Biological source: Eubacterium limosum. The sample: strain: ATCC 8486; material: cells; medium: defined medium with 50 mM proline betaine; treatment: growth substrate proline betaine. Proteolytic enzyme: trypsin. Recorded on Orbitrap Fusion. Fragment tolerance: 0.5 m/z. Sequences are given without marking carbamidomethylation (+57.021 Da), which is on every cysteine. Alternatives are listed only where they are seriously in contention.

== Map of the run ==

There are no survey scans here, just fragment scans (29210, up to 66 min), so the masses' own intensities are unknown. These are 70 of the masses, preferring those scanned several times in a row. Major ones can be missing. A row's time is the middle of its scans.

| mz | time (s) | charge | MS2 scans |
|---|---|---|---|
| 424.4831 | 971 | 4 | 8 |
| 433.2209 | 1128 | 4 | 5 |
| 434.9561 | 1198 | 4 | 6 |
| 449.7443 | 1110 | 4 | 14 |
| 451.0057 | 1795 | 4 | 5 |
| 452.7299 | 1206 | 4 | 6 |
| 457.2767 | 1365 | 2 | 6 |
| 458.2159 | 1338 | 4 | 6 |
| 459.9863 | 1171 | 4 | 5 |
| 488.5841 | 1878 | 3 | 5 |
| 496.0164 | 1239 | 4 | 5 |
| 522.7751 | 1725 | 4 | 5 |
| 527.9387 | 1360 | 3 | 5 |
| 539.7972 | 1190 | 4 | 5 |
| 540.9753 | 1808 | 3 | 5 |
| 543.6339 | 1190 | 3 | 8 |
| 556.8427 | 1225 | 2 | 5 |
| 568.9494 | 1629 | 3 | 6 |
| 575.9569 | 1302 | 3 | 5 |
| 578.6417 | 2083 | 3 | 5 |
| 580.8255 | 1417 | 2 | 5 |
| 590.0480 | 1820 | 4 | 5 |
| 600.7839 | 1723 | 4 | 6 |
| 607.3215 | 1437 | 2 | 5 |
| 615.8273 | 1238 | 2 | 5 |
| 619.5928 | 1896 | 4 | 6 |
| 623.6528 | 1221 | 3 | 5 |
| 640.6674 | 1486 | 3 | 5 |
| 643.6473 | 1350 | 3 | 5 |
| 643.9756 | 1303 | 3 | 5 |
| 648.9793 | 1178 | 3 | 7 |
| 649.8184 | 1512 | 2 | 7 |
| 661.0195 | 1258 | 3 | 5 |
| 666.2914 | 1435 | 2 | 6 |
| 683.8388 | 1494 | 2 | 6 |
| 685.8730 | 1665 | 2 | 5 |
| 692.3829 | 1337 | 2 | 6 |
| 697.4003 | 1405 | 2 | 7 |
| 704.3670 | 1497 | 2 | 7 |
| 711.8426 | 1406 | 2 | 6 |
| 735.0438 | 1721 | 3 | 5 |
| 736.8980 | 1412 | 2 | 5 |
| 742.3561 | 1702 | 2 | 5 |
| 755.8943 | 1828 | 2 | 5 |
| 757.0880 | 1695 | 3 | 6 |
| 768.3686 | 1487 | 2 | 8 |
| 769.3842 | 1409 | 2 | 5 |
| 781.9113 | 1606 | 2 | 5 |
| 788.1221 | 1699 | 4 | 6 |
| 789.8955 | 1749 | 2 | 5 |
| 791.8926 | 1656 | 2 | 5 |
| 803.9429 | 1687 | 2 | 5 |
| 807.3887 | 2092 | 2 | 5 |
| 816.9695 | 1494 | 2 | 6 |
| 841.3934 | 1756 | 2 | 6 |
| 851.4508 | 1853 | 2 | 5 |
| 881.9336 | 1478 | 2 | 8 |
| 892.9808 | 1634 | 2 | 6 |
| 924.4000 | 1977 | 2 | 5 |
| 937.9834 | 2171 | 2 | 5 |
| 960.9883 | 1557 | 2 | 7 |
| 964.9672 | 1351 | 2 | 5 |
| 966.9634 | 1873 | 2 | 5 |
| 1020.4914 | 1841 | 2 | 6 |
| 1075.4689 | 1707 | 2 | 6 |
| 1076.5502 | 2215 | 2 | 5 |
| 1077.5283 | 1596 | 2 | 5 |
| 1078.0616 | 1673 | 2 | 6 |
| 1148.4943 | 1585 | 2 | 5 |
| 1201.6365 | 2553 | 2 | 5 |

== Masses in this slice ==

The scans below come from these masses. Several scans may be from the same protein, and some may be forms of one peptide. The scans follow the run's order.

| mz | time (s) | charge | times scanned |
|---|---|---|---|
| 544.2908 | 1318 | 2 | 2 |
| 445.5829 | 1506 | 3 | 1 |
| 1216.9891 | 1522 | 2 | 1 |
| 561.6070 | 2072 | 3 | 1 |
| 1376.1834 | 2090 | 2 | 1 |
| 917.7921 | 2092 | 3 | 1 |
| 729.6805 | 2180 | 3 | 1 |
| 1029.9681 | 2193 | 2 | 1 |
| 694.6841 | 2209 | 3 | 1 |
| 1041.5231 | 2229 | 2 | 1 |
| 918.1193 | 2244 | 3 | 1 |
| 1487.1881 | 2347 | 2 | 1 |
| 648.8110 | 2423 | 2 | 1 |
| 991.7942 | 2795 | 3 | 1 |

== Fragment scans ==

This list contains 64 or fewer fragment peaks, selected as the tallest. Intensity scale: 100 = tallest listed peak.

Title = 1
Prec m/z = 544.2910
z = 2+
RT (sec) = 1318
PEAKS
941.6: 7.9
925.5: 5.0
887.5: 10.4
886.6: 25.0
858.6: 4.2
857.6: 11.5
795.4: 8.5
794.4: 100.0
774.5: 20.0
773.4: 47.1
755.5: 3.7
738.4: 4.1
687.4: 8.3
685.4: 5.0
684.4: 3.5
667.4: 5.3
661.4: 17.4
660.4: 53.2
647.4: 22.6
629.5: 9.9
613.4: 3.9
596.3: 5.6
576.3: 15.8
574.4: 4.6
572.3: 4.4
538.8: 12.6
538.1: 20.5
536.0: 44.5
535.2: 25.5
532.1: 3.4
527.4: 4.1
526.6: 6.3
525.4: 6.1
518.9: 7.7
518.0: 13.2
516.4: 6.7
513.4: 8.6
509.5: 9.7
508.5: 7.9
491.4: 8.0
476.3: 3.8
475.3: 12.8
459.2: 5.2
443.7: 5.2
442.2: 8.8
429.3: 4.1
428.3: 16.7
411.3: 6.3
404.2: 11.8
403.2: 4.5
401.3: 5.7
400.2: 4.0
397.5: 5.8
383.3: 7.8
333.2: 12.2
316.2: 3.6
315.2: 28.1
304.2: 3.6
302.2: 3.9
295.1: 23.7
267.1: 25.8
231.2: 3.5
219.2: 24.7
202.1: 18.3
Putative IDs:
* SNLLNAAAGEK (almost certain)
From: Rubrerythrin family protein (B2M23_00375, A0AAC9QQV6)
Labelled peaks: b2 (202.1); b3 (315.2); y3 (333.2); a4 (400.2); y4 (404.2); b4-NH3 (411.3); b4 (428.3); b4 M+1 (429.3); y5 (475.3); y5 M+1 (476.3); b5-NH3 (525.4); p-H2O++ (535.2); b6-NH3 (596.3); b6 (613.4); y7 (660.4); y7 M+1 (661.4); b7-NH3 (667.4); b7 (684.4); b8-NH3 (738.4); y8 (773.4); y8 M+1 (774.5); b9-H2O (794.4); y9 (886.6); y9 M+1 (887.5); b10 (941.6)

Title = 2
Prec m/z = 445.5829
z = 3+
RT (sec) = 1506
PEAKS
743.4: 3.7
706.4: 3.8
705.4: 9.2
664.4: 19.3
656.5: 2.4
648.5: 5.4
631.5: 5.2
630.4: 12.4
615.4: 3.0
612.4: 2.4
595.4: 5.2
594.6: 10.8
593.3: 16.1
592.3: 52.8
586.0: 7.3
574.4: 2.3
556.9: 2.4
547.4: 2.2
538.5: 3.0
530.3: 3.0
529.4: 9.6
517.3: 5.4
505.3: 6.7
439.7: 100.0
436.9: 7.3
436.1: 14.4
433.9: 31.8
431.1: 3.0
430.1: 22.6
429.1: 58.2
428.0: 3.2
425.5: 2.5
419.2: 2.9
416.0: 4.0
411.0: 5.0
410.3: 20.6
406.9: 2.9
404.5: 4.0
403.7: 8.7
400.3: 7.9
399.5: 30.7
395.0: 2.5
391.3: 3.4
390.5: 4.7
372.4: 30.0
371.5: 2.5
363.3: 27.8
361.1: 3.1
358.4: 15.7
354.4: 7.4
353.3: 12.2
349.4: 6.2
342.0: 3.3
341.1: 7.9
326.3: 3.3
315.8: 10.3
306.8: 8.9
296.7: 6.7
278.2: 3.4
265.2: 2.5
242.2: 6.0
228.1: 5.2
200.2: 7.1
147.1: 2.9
Putative IDs:
* LKGTETLSNLMK (almost certain)
From: Rubrerythrin family protein (B2M23_00375, A0AAC9QQV6)
Labelled peaks: y1 (147.1); b2 (242.2); y2 (278.2); b6-H2O++ (306.8); b6++ (315.8); y6++ (353.3); b7-H2O++ (363.3); b7++ (372.4); y7++ (403.7); p-H2O+++ (439.7); y4 (505.3); b5 or b10++ (529.4); y10++ (547.4); y5-H2O (574.4); y5 (592.3); y5 M+1 (593.3); b6-H2O (612.4); b6 (630.4); b6 M+1 (631.5); y6 (705.4); y6 M+1 (706.4); b7 (743.4)

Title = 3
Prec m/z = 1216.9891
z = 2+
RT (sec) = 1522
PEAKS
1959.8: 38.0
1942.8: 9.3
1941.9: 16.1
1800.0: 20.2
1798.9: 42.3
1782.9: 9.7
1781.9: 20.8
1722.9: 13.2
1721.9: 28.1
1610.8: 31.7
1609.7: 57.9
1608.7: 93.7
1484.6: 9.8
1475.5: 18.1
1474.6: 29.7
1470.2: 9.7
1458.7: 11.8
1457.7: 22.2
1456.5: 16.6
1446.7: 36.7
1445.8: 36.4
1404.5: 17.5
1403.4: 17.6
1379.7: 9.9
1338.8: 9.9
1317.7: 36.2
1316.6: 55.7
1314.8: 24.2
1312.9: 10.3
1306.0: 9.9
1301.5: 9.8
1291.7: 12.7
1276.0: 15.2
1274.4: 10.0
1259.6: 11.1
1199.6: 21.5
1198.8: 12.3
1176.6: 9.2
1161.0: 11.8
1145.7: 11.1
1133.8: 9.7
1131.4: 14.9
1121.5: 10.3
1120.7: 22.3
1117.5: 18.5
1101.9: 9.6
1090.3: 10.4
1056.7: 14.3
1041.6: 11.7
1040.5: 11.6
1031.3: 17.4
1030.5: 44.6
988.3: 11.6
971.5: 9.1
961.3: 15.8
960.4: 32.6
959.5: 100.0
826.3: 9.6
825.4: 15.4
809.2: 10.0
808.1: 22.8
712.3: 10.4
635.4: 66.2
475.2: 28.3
Putative IDs:
* CGNCGYIYEGNDAPQVCPACK (almost certain)
From: Rubrerythrin family protein (B2M23_00375, A0AAC9QQV6)
Labelled peaks: y4 or b4-NH3 (475.2); y5 (635.4); b6 (712.3); b7 (825.4); b7 M+1 (826.3); y8 (959.5); y8 M+1 (960.4); b8-NH3 or y17++ (971.5); b8 (988.3); y9 (1030.5); y9 M+1 (1031.3); b9 (1117.5); y10 (1145.7); y11 (1259.6); y12 (1316.6); y12 M+1 (1317.7); y13 (1445.8); b13-H2O (1456.5); b13 (1474.6); b13 M+1 (1475.5); y14 (1608.7); y14 M+1 (1609.7); y15 (1721.9); y15 M+1 (1722.9); b16 (1798.9); b16 M+1 (1800.0); y17 (1941.9); y17 M+1 (1942.8)

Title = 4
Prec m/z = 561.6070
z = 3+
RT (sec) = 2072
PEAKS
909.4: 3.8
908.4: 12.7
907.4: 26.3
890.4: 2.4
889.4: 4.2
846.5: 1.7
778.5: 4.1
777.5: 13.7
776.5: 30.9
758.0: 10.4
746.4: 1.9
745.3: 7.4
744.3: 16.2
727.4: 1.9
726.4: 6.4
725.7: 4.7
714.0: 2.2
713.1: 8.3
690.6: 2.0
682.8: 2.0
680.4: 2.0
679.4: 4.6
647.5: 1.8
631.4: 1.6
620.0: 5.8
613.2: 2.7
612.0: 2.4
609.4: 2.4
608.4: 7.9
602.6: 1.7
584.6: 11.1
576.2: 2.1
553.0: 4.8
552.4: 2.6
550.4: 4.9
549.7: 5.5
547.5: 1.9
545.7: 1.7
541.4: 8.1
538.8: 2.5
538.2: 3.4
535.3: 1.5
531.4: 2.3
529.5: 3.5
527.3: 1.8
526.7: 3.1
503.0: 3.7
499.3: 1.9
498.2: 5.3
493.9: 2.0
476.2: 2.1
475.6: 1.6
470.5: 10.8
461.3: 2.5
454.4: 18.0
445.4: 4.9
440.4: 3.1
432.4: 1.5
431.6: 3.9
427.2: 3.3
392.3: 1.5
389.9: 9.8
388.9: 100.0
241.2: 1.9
Putative IDs:
* EEWADLYPAFAATAK (almost certain)
From: Rubrerythrin family protein (B2M23_00375, A0AAC9QQV6)
Labelled peaks: y8++ (388.9); b3-H2O (427.2); b7++ (454.4); y5 (461.3); y9++ (470.5); b4-H2O (498.2); b4-H2O M+1 (499.3); y11++ (584.6); y6 (608.4); y6 M+1 (609.4); b5-H2O (613.2); y12++ (620.0); y7 (679.4); y7 M+1 (680.4); y13++ (713.1); b6-H2O (726.4); b6-H2O M+1 (727.4); b6 (744.3); b6 M+1 (745.3); y8 (776.5); b7-H2O (889.4); b7-H2O M+1 (890.4); b7 (907.4); b7 M+1 (908.4)

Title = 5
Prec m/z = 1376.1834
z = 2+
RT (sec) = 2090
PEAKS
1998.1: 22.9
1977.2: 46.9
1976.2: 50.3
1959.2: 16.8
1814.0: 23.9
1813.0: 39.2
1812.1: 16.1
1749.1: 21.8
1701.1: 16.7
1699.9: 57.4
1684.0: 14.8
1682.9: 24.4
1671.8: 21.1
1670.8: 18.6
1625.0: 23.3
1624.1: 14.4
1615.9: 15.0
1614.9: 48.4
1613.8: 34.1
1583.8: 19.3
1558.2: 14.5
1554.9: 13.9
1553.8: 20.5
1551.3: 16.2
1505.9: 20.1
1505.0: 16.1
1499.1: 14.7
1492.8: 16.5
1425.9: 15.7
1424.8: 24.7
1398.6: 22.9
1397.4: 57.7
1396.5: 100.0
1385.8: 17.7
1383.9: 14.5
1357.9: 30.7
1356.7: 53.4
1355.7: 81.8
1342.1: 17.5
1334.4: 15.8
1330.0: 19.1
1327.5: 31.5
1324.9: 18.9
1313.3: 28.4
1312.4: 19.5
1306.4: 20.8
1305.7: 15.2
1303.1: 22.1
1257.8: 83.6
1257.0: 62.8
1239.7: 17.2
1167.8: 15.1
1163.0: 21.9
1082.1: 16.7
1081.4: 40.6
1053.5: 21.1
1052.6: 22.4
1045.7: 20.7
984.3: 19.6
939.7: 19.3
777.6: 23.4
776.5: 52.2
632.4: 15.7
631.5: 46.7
Putative IDs:
* SNLLNAAAGEKEEWADLYPAFAATAK (highly likely)
From: Rubrerythrin family protein (B2M23_00375, A0AAC9QQV6)
Labelled peaks: y8 (776.5); y9 (939.7); y10 or b11-NH3 (1052.6); y11 (1167.8); y13 (1424.8); y13 M+1 (1425.9); y14 (1553.8); y14 M+1 (1554.9); a16 (1671.8); y15 (1682.9); y15 M+1 (1684.0); b16 (1699.9); b17 (1813.0); b17 M+1 (1814.0)

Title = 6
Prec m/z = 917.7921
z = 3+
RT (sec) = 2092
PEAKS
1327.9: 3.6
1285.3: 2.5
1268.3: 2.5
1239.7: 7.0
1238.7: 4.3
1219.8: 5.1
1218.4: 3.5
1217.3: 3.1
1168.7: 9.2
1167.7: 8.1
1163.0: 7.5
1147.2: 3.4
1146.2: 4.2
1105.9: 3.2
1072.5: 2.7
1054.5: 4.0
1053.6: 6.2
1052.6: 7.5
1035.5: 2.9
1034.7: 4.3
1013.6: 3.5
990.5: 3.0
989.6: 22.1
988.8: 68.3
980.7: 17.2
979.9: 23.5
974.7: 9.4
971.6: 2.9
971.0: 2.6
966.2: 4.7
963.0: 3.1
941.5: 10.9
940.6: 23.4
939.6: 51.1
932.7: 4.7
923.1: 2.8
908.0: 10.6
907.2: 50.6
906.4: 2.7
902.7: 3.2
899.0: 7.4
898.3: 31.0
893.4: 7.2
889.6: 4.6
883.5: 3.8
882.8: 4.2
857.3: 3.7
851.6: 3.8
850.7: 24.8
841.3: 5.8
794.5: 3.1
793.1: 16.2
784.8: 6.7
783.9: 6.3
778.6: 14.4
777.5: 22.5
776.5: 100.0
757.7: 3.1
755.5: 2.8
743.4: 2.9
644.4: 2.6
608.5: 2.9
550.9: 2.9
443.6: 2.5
Same neutral mass as scan 5, at another charge and at about the same time. The peaks in common include that scan's y8, y9 and y11.
Putative IDs:
* SNLLNAAAGEKEEWADLYPAFAATAK (almost certain)
From: Rubrerythrin family protein (B2M23_00375, A0AAC9QQV6)
Labelled peaks: y6 (608.5); b8 (755.5); y8 (776.5); b15++ (793.1); b9-H2O (794.5); b16++ (850.7); b17-H2O++ (898.3); b17++ (907.2); y9 (939.6); y9 M+1 (940.6); b18-H2O++ or b18-NH3++ (979.9); b18++ (988.8); b21++ (1146.2); y11 (1167.7); b23++ (1217.3); y12 (1238.7)

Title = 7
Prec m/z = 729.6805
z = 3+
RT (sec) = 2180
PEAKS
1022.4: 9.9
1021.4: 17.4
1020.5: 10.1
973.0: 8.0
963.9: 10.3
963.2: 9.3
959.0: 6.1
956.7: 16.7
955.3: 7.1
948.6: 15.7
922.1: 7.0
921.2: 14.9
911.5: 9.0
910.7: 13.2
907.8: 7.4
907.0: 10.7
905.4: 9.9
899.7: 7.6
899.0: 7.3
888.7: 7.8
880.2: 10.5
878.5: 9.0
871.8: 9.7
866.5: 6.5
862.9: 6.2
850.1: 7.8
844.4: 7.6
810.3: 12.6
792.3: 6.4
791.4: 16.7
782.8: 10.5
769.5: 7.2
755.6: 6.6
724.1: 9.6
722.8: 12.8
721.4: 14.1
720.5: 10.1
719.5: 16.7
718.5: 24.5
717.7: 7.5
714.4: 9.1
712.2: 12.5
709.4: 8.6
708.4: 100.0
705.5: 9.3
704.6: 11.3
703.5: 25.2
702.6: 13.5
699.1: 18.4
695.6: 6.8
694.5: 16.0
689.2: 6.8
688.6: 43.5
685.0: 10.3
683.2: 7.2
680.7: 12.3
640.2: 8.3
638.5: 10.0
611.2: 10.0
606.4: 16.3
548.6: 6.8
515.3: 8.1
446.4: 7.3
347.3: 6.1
Putative IDs:
* KEGFDDIAESFTQICVAEK (almost certain)
From: Rubrerythrin family protein (B2M23_00375, A0AAC9QQV6)
Labelled peaks: y3 (347.3); y4 (446.4); y9++ (548.6); y5 (606.4); p-H2O+++ (724.1); b14++ (791.4); b15++ (871.8); b16++ (921.2); y8 (948.6); b17++ or y17-H2O++ (956.7); b18++ or y18-H2O++ (1021.4)

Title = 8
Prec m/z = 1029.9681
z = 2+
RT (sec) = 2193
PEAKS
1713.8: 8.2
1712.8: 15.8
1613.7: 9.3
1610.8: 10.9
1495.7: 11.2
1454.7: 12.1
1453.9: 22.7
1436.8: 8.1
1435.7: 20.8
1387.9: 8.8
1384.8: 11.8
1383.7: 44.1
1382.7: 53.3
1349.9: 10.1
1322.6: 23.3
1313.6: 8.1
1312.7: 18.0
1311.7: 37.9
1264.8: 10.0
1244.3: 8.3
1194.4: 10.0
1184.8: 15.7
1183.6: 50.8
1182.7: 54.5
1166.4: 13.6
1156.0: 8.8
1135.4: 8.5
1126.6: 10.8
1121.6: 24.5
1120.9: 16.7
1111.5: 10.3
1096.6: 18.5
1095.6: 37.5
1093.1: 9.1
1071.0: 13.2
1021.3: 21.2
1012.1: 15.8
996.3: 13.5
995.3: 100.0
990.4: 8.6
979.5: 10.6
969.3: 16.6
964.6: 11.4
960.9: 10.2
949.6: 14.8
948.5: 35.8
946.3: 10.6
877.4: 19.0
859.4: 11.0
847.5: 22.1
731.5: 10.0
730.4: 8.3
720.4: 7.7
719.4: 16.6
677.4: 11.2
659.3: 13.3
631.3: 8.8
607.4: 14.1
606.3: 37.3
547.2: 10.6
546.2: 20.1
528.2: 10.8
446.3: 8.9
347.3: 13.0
Against scan 7, the neutral mass is about 128.10 Da lighter. Shared peaks include scan 7's y3, y4, y5 and y8.
Putative IDs:
* EGFDDIAESFTQICVAEK (almost certain)
From: Rubrerythrin family protein (B2M23_00375, A0AAC9QQV6)
Labelled peaks: y3 (347.3); y4 (446.3); b5-H2O (546.2); y5 (606.3); y5 M+1 (607.4); b6-H2O (659.3); b6 (677.4); y6 (719.4); b7-H2O (730.4); y7 (847.5); b8-H2O (859.4); b8 (877.4); y8 (948.5); y8 M+1 (949.6); p-H2O++ (1021.3); y9 (1095.6); y9 M+1 (1096.6); b10 (1111.5); y10 (1182.7); y10 M+1 (1183.6); y11 (1311.7); y11 M+1 (1312.7); b12-H2O (1322.6); y12 (1382.7); y12 M+1 (1383.7); b13-H2O (1435.7); b13-H2O M+1 (1436.8); b13 (1453.9); b13 M+1 (1454.7); y13 (1495.7); y14 (1610.8); b14 (1613.7); b15 (1712.8); b15 M+1 (1713.8)

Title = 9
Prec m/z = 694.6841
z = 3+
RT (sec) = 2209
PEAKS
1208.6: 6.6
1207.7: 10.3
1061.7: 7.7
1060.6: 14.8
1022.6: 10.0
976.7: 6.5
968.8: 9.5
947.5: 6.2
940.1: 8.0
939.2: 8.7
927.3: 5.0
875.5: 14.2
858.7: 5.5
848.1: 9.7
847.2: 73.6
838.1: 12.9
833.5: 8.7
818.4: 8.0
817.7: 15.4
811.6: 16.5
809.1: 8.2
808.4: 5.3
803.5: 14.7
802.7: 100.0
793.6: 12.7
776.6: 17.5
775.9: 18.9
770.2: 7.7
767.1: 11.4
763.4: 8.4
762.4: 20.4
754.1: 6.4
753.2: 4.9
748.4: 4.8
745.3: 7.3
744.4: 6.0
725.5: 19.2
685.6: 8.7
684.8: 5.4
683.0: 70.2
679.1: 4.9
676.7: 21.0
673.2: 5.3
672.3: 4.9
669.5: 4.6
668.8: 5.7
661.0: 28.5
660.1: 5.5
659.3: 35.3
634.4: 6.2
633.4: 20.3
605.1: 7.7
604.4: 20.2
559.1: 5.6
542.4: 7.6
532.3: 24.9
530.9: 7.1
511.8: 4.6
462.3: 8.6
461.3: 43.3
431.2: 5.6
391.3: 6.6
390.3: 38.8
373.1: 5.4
Putative IDs:
* EGYVQIQEIFLETAANEK (almost certain)
From: Rubrerythrin family protein (B2M23_00375, A0AAC9QQV6)
Labelled peaks: y3 (390.3); y3 M+1 (391.3); b4-H2O (431.2); y4 (461.3); y4 M+1 (462.3); y9++ (511.8); b9++ (530.9); y5 (532.3); b10++ (604.4); y6 (633.4); y6 M+1 (634.4); b11++ (661.0); b6-H2O (672.3); b12++ (725.5); y7 (762.4); y7 M+1 (763.4); b13-H2O++ (767.1); b13++ (775.9); b14-H2O++ (802.7); b14++ (811.6); y14++ (817.7); b7 (818.4); b15-H2O++ (838.1); b15++ (847.2); y8 (875.5); b8 (947.5); b17++ or y17-NH3++ (968.8); y9 (1022.6); b9 (1060.6); b9 M+1 (1061.7); b10 (1207.7); b10 M+1 (1208.6)

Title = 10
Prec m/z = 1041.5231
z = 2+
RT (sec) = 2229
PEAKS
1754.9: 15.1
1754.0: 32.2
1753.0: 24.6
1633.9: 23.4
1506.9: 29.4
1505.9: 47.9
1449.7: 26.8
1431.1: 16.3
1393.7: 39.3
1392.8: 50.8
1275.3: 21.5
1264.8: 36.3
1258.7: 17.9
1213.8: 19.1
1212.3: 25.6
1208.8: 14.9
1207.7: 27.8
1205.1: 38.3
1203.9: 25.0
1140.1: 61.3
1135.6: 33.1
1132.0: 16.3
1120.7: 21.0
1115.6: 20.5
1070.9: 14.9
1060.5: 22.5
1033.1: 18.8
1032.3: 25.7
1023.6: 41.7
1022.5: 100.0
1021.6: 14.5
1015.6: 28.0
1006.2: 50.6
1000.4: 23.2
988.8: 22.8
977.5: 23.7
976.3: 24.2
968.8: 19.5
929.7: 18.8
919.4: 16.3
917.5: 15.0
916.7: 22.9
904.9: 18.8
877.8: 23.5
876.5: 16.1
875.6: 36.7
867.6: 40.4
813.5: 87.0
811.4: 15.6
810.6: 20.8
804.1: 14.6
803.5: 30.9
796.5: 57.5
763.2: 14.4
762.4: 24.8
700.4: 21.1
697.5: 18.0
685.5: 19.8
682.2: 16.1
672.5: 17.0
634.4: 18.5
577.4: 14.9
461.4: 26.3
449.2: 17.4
Same neutral mass as scan 9, in a different charge state and at about the same time. The peaks in common include that scan's b9, b10, y4, y7, y8 and y9.
Putative IDs:
* EGYVQIQEIFLETAANEK (almost certain)
From: Rubrerythrin family protein (B2M23_00375, A0AAC9QQV6)
Labelled peaks: b4 (449.2); y4 (461.4); b5 (577.4); b6-H2O (672.5); y7 (762.4); y7 M+1 (763.2); y8 (875.6); y8 M+1 (876.5); y9 (1022.5); y9 M+1 (1023.6); b9 (1060.5); y10 (1135.6); b10 (1207.7); b10 M+1 (1208.8); y11 (1264.8); y12 (1392.8); y12 M+1 (1393.7); b12 (1449.7); y13 (1505.9); y13 M+1 (1506.9); y14 (1633.9)

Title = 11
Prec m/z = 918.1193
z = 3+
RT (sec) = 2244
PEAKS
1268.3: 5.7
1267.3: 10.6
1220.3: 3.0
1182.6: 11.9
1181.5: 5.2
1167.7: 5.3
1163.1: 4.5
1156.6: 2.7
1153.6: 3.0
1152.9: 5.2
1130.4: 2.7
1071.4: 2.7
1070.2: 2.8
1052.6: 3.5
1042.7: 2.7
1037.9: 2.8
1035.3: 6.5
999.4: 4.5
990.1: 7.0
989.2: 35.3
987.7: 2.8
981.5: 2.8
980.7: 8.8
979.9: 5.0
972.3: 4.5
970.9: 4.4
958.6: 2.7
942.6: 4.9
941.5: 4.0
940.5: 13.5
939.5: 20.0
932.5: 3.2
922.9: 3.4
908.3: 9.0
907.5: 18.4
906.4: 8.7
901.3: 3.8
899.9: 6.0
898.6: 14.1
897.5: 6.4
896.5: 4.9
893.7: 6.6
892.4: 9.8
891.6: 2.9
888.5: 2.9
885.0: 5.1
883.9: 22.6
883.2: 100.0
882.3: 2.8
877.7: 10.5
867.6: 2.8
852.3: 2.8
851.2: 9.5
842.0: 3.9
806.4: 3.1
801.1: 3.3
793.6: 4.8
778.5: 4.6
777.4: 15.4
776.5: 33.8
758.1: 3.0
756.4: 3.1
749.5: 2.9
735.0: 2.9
Putative IDs:
* SNLLN[Deamidated]AAAGEKEEWADLYPAFAATAK (about even)
* SN[Deamidated]LLNAAAGEKEEWADLYPAFAATAK (less likely)
From: Rubrerythrin family protein (B2M23_00375, A0AAC9QQV6), if the peptide is right
Labelled peaks (top candidate): b8 (756.4); y8 (776.5); b16++ or y24+++ (851.2); b17-H2O++ (898.6); y16++ (906.4); b17++ (907.5); y9 (939.5); y9 M+1 (940.5); b10 (942.6); b18++ (989.2); y11 (1167.7); y24-H2O++ (1267.3)

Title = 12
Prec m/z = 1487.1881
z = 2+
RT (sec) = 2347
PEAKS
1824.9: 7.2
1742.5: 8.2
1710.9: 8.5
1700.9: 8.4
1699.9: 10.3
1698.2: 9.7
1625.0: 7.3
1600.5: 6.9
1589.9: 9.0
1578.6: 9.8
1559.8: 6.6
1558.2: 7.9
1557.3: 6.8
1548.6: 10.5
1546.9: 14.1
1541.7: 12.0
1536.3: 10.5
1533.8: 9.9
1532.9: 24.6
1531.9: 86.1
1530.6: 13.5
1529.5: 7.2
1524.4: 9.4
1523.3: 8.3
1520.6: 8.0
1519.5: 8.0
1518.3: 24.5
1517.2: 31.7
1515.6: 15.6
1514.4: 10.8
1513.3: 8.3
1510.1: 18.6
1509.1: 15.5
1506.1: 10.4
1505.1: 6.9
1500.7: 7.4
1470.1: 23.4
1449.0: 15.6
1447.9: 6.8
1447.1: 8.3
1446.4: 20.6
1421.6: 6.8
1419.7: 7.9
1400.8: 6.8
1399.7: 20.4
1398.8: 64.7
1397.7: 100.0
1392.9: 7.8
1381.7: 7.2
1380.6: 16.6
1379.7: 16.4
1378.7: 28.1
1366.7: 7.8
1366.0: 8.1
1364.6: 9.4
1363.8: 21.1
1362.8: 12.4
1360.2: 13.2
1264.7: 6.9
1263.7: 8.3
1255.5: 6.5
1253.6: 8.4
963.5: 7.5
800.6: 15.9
Putative IDs:
* YMAAELEGGEAMMLNVNADYPVALGDTK (highly likely)
From: Rubrerythrin family protein (B2M23_00375, A0AAC9QQV6)
Labelled peaks: y8 (800.6); y9 (963.5); b12 (1253.6); y12 (1263.7); y12 M+1 (1264.7); y13 (1362.8); b13-H2O (1366.7); y15 (1589.9); b16 (1710.9); b17 (1824.9)

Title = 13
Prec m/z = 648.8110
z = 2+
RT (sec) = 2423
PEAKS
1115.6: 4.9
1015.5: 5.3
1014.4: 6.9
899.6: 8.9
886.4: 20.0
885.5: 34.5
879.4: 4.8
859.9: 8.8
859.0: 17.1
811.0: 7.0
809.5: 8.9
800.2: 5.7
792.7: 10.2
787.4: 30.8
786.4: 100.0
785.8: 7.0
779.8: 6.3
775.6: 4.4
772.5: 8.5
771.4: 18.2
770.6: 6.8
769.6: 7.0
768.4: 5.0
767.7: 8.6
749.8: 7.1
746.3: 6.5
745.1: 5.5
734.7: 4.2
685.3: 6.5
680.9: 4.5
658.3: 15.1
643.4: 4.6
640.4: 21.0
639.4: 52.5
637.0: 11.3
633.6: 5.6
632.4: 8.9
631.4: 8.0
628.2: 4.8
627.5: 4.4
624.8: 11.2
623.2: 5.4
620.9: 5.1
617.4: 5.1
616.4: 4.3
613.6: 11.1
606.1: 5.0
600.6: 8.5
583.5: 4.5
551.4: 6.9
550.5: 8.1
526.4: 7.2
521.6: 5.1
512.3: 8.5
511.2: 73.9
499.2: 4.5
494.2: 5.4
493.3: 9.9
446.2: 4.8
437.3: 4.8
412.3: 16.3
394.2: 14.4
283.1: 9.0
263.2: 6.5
Putative IDs:
* SYFQLFVETY (almost certain)
From: Rubrerythrin family protein (B2M23_00375, A0AAC9QQV6)
Labelled peaks: y2 (283.1); y3-H2O (394.2); y3 (412.3); y4-H2O (493.3); y4 (511.2); y4 M+1 (512.3); b4 (526.4); y5 (658.3); b6-H2O (768.4); y6 (771.4); y6 M+1 (772.5); b6 (786.4); b6 M+1 (787.4); b7 (885.5); b7 M+1 (886.4); y7 (899.6); b8 (1014.4); b8 M+1 (1015.5); b9 (1115.6)

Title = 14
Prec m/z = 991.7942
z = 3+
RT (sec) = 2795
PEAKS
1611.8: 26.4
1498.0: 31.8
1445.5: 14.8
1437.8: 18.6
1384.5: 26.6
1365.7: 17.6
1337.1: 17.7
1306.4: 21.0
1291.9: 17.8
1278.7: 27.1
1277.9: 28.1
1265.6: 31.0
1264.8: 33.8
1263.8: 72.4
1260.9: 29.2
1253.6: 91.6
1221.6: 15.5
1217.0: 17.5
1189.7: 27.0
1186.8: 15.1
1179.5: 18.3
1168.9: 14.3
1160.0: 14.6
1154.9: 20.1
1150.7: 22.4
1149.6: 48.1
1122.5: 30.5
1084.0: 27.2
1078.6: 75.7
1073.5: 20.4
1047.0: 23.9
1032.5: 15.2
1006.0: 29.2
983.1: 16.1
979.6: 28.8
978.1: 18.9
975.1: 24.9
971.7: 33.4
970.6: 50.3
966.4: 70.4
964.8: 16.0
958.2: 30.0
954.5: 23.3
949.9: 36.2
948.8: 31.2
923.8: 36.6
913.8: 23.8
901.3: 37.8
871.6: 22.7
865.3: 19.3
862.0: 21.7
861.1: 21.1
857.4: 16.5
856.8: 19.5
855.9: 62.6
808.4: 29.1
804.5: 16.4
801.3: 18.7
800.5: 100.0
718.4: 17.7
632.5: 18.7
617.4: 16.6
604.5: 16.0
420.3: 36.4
Same neutral mass as scan 12, at another charge, but 7 min later. The peaks in common include scan 12's b12, y8 and y12.
Putative IDs:
* YMAAELEGGEAMMLNVNADYPVALGDTK (highly likely)
From: Rubrerythrin family protein (B2M23_00375, A0AAC9QQV6)
Labelled peaks: y4 (420.3); y6 (604.5); y12++ (632.5); y8 (800.5); y8 M+1 (801.3); b7 (808.4); b16++ (855.9); y16++ (861.1); b8 (865.3); b18++ (948.8); b19++ (1006.0); y10 (1078.6); y21++ (1084.0); b11 (1122.5); y11 (1149.6); y11 M+1 (1150.7); b12 (1253.6); y12 (1263.8); y12 M+1 (1264.8); b24++ (1277.9); b25++ (1306.4); b13 (1384.5); b15 (1611.8)

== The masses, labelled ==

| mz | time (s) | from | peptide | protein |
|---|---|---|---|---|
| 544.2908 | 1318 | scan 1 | SNLLNAAAGEK | Rubrerythrin family protein (A0AAC9QQV6) |
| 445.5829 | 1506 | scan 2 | LKGTETLSNLMK | Rubrerythrin family protein (A0AAC9QQV6) |
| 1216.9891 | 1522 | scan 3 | CGNCGYIYEGNDAPQVCPACK | Rubrerythrin family protein (A0AAC9QQV6) |
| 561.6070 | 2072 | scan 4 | EEWADLYPAFAATAK | Rubrerythrin family protein (A0AAC9QQV6) |
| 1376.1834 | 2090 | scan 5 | SNLLNAAAGEKEEWADLYPAFAATAK | Rubrerythrin family protein (A0AAC9QQV6) |
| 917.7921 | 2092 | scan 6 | SNLLNAAAGEKEEWADLYPAFAATAK | Rubrerythrin family protein (A0AAC9QQV6) |
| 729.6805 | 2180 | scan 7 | KEGFDDIAESFTQICVAEK | Rubrerythrin family protein (A0AAC9QQV6) |
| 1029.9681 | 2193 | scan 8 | EGFDDIAESFTQICVAEK | Rubrerythrin family protein (A0AAC9QQV6) |
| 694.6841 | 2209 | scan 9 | EGYVQIQEIFLETAANEK | Rubrerythrin family protein (A0AAC9QQV6) |
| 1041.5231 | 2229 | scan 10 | EGYVQIQEIFLETAANEK | Rubrerythrin family protein (A0AAC9QQV6) |
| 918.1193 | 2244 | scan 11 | SNLLN[Deamidated]AAAGEKEEWADLYPAFAATAK (only a guess) | Rubrerythrin family protein (A0AAC9QQV6), if the peptide is right |
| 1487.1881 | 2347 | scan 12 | YMAAELEGGEAMMLNVNADYPVALGDTK | Rubrerythrin family protein (A0AAC9QQV6) |
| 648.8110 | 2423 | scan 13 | SYFQLFVETY | Rubrerythrin family protein (A0AAC9QQV6) |
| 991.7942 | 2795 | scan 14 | YMAAELEGGEAMMLNVNADYPVALGDTK | Rubrerythrin family protein (A0AAC9QQV6) |

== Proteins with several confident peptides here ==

- Scans 1, 2, 3, 4, 5, 6, 7, 8, 9, 10, 12, 13 and 14: 10 peptides of Rubrerythrin family protein (B2M23_00375, A0AAC9QQV6). These scans cover residues 4-15, 37-54, 63-135, 164-184 and 188-197 of its 197 residues. Scan 11 may belong here too.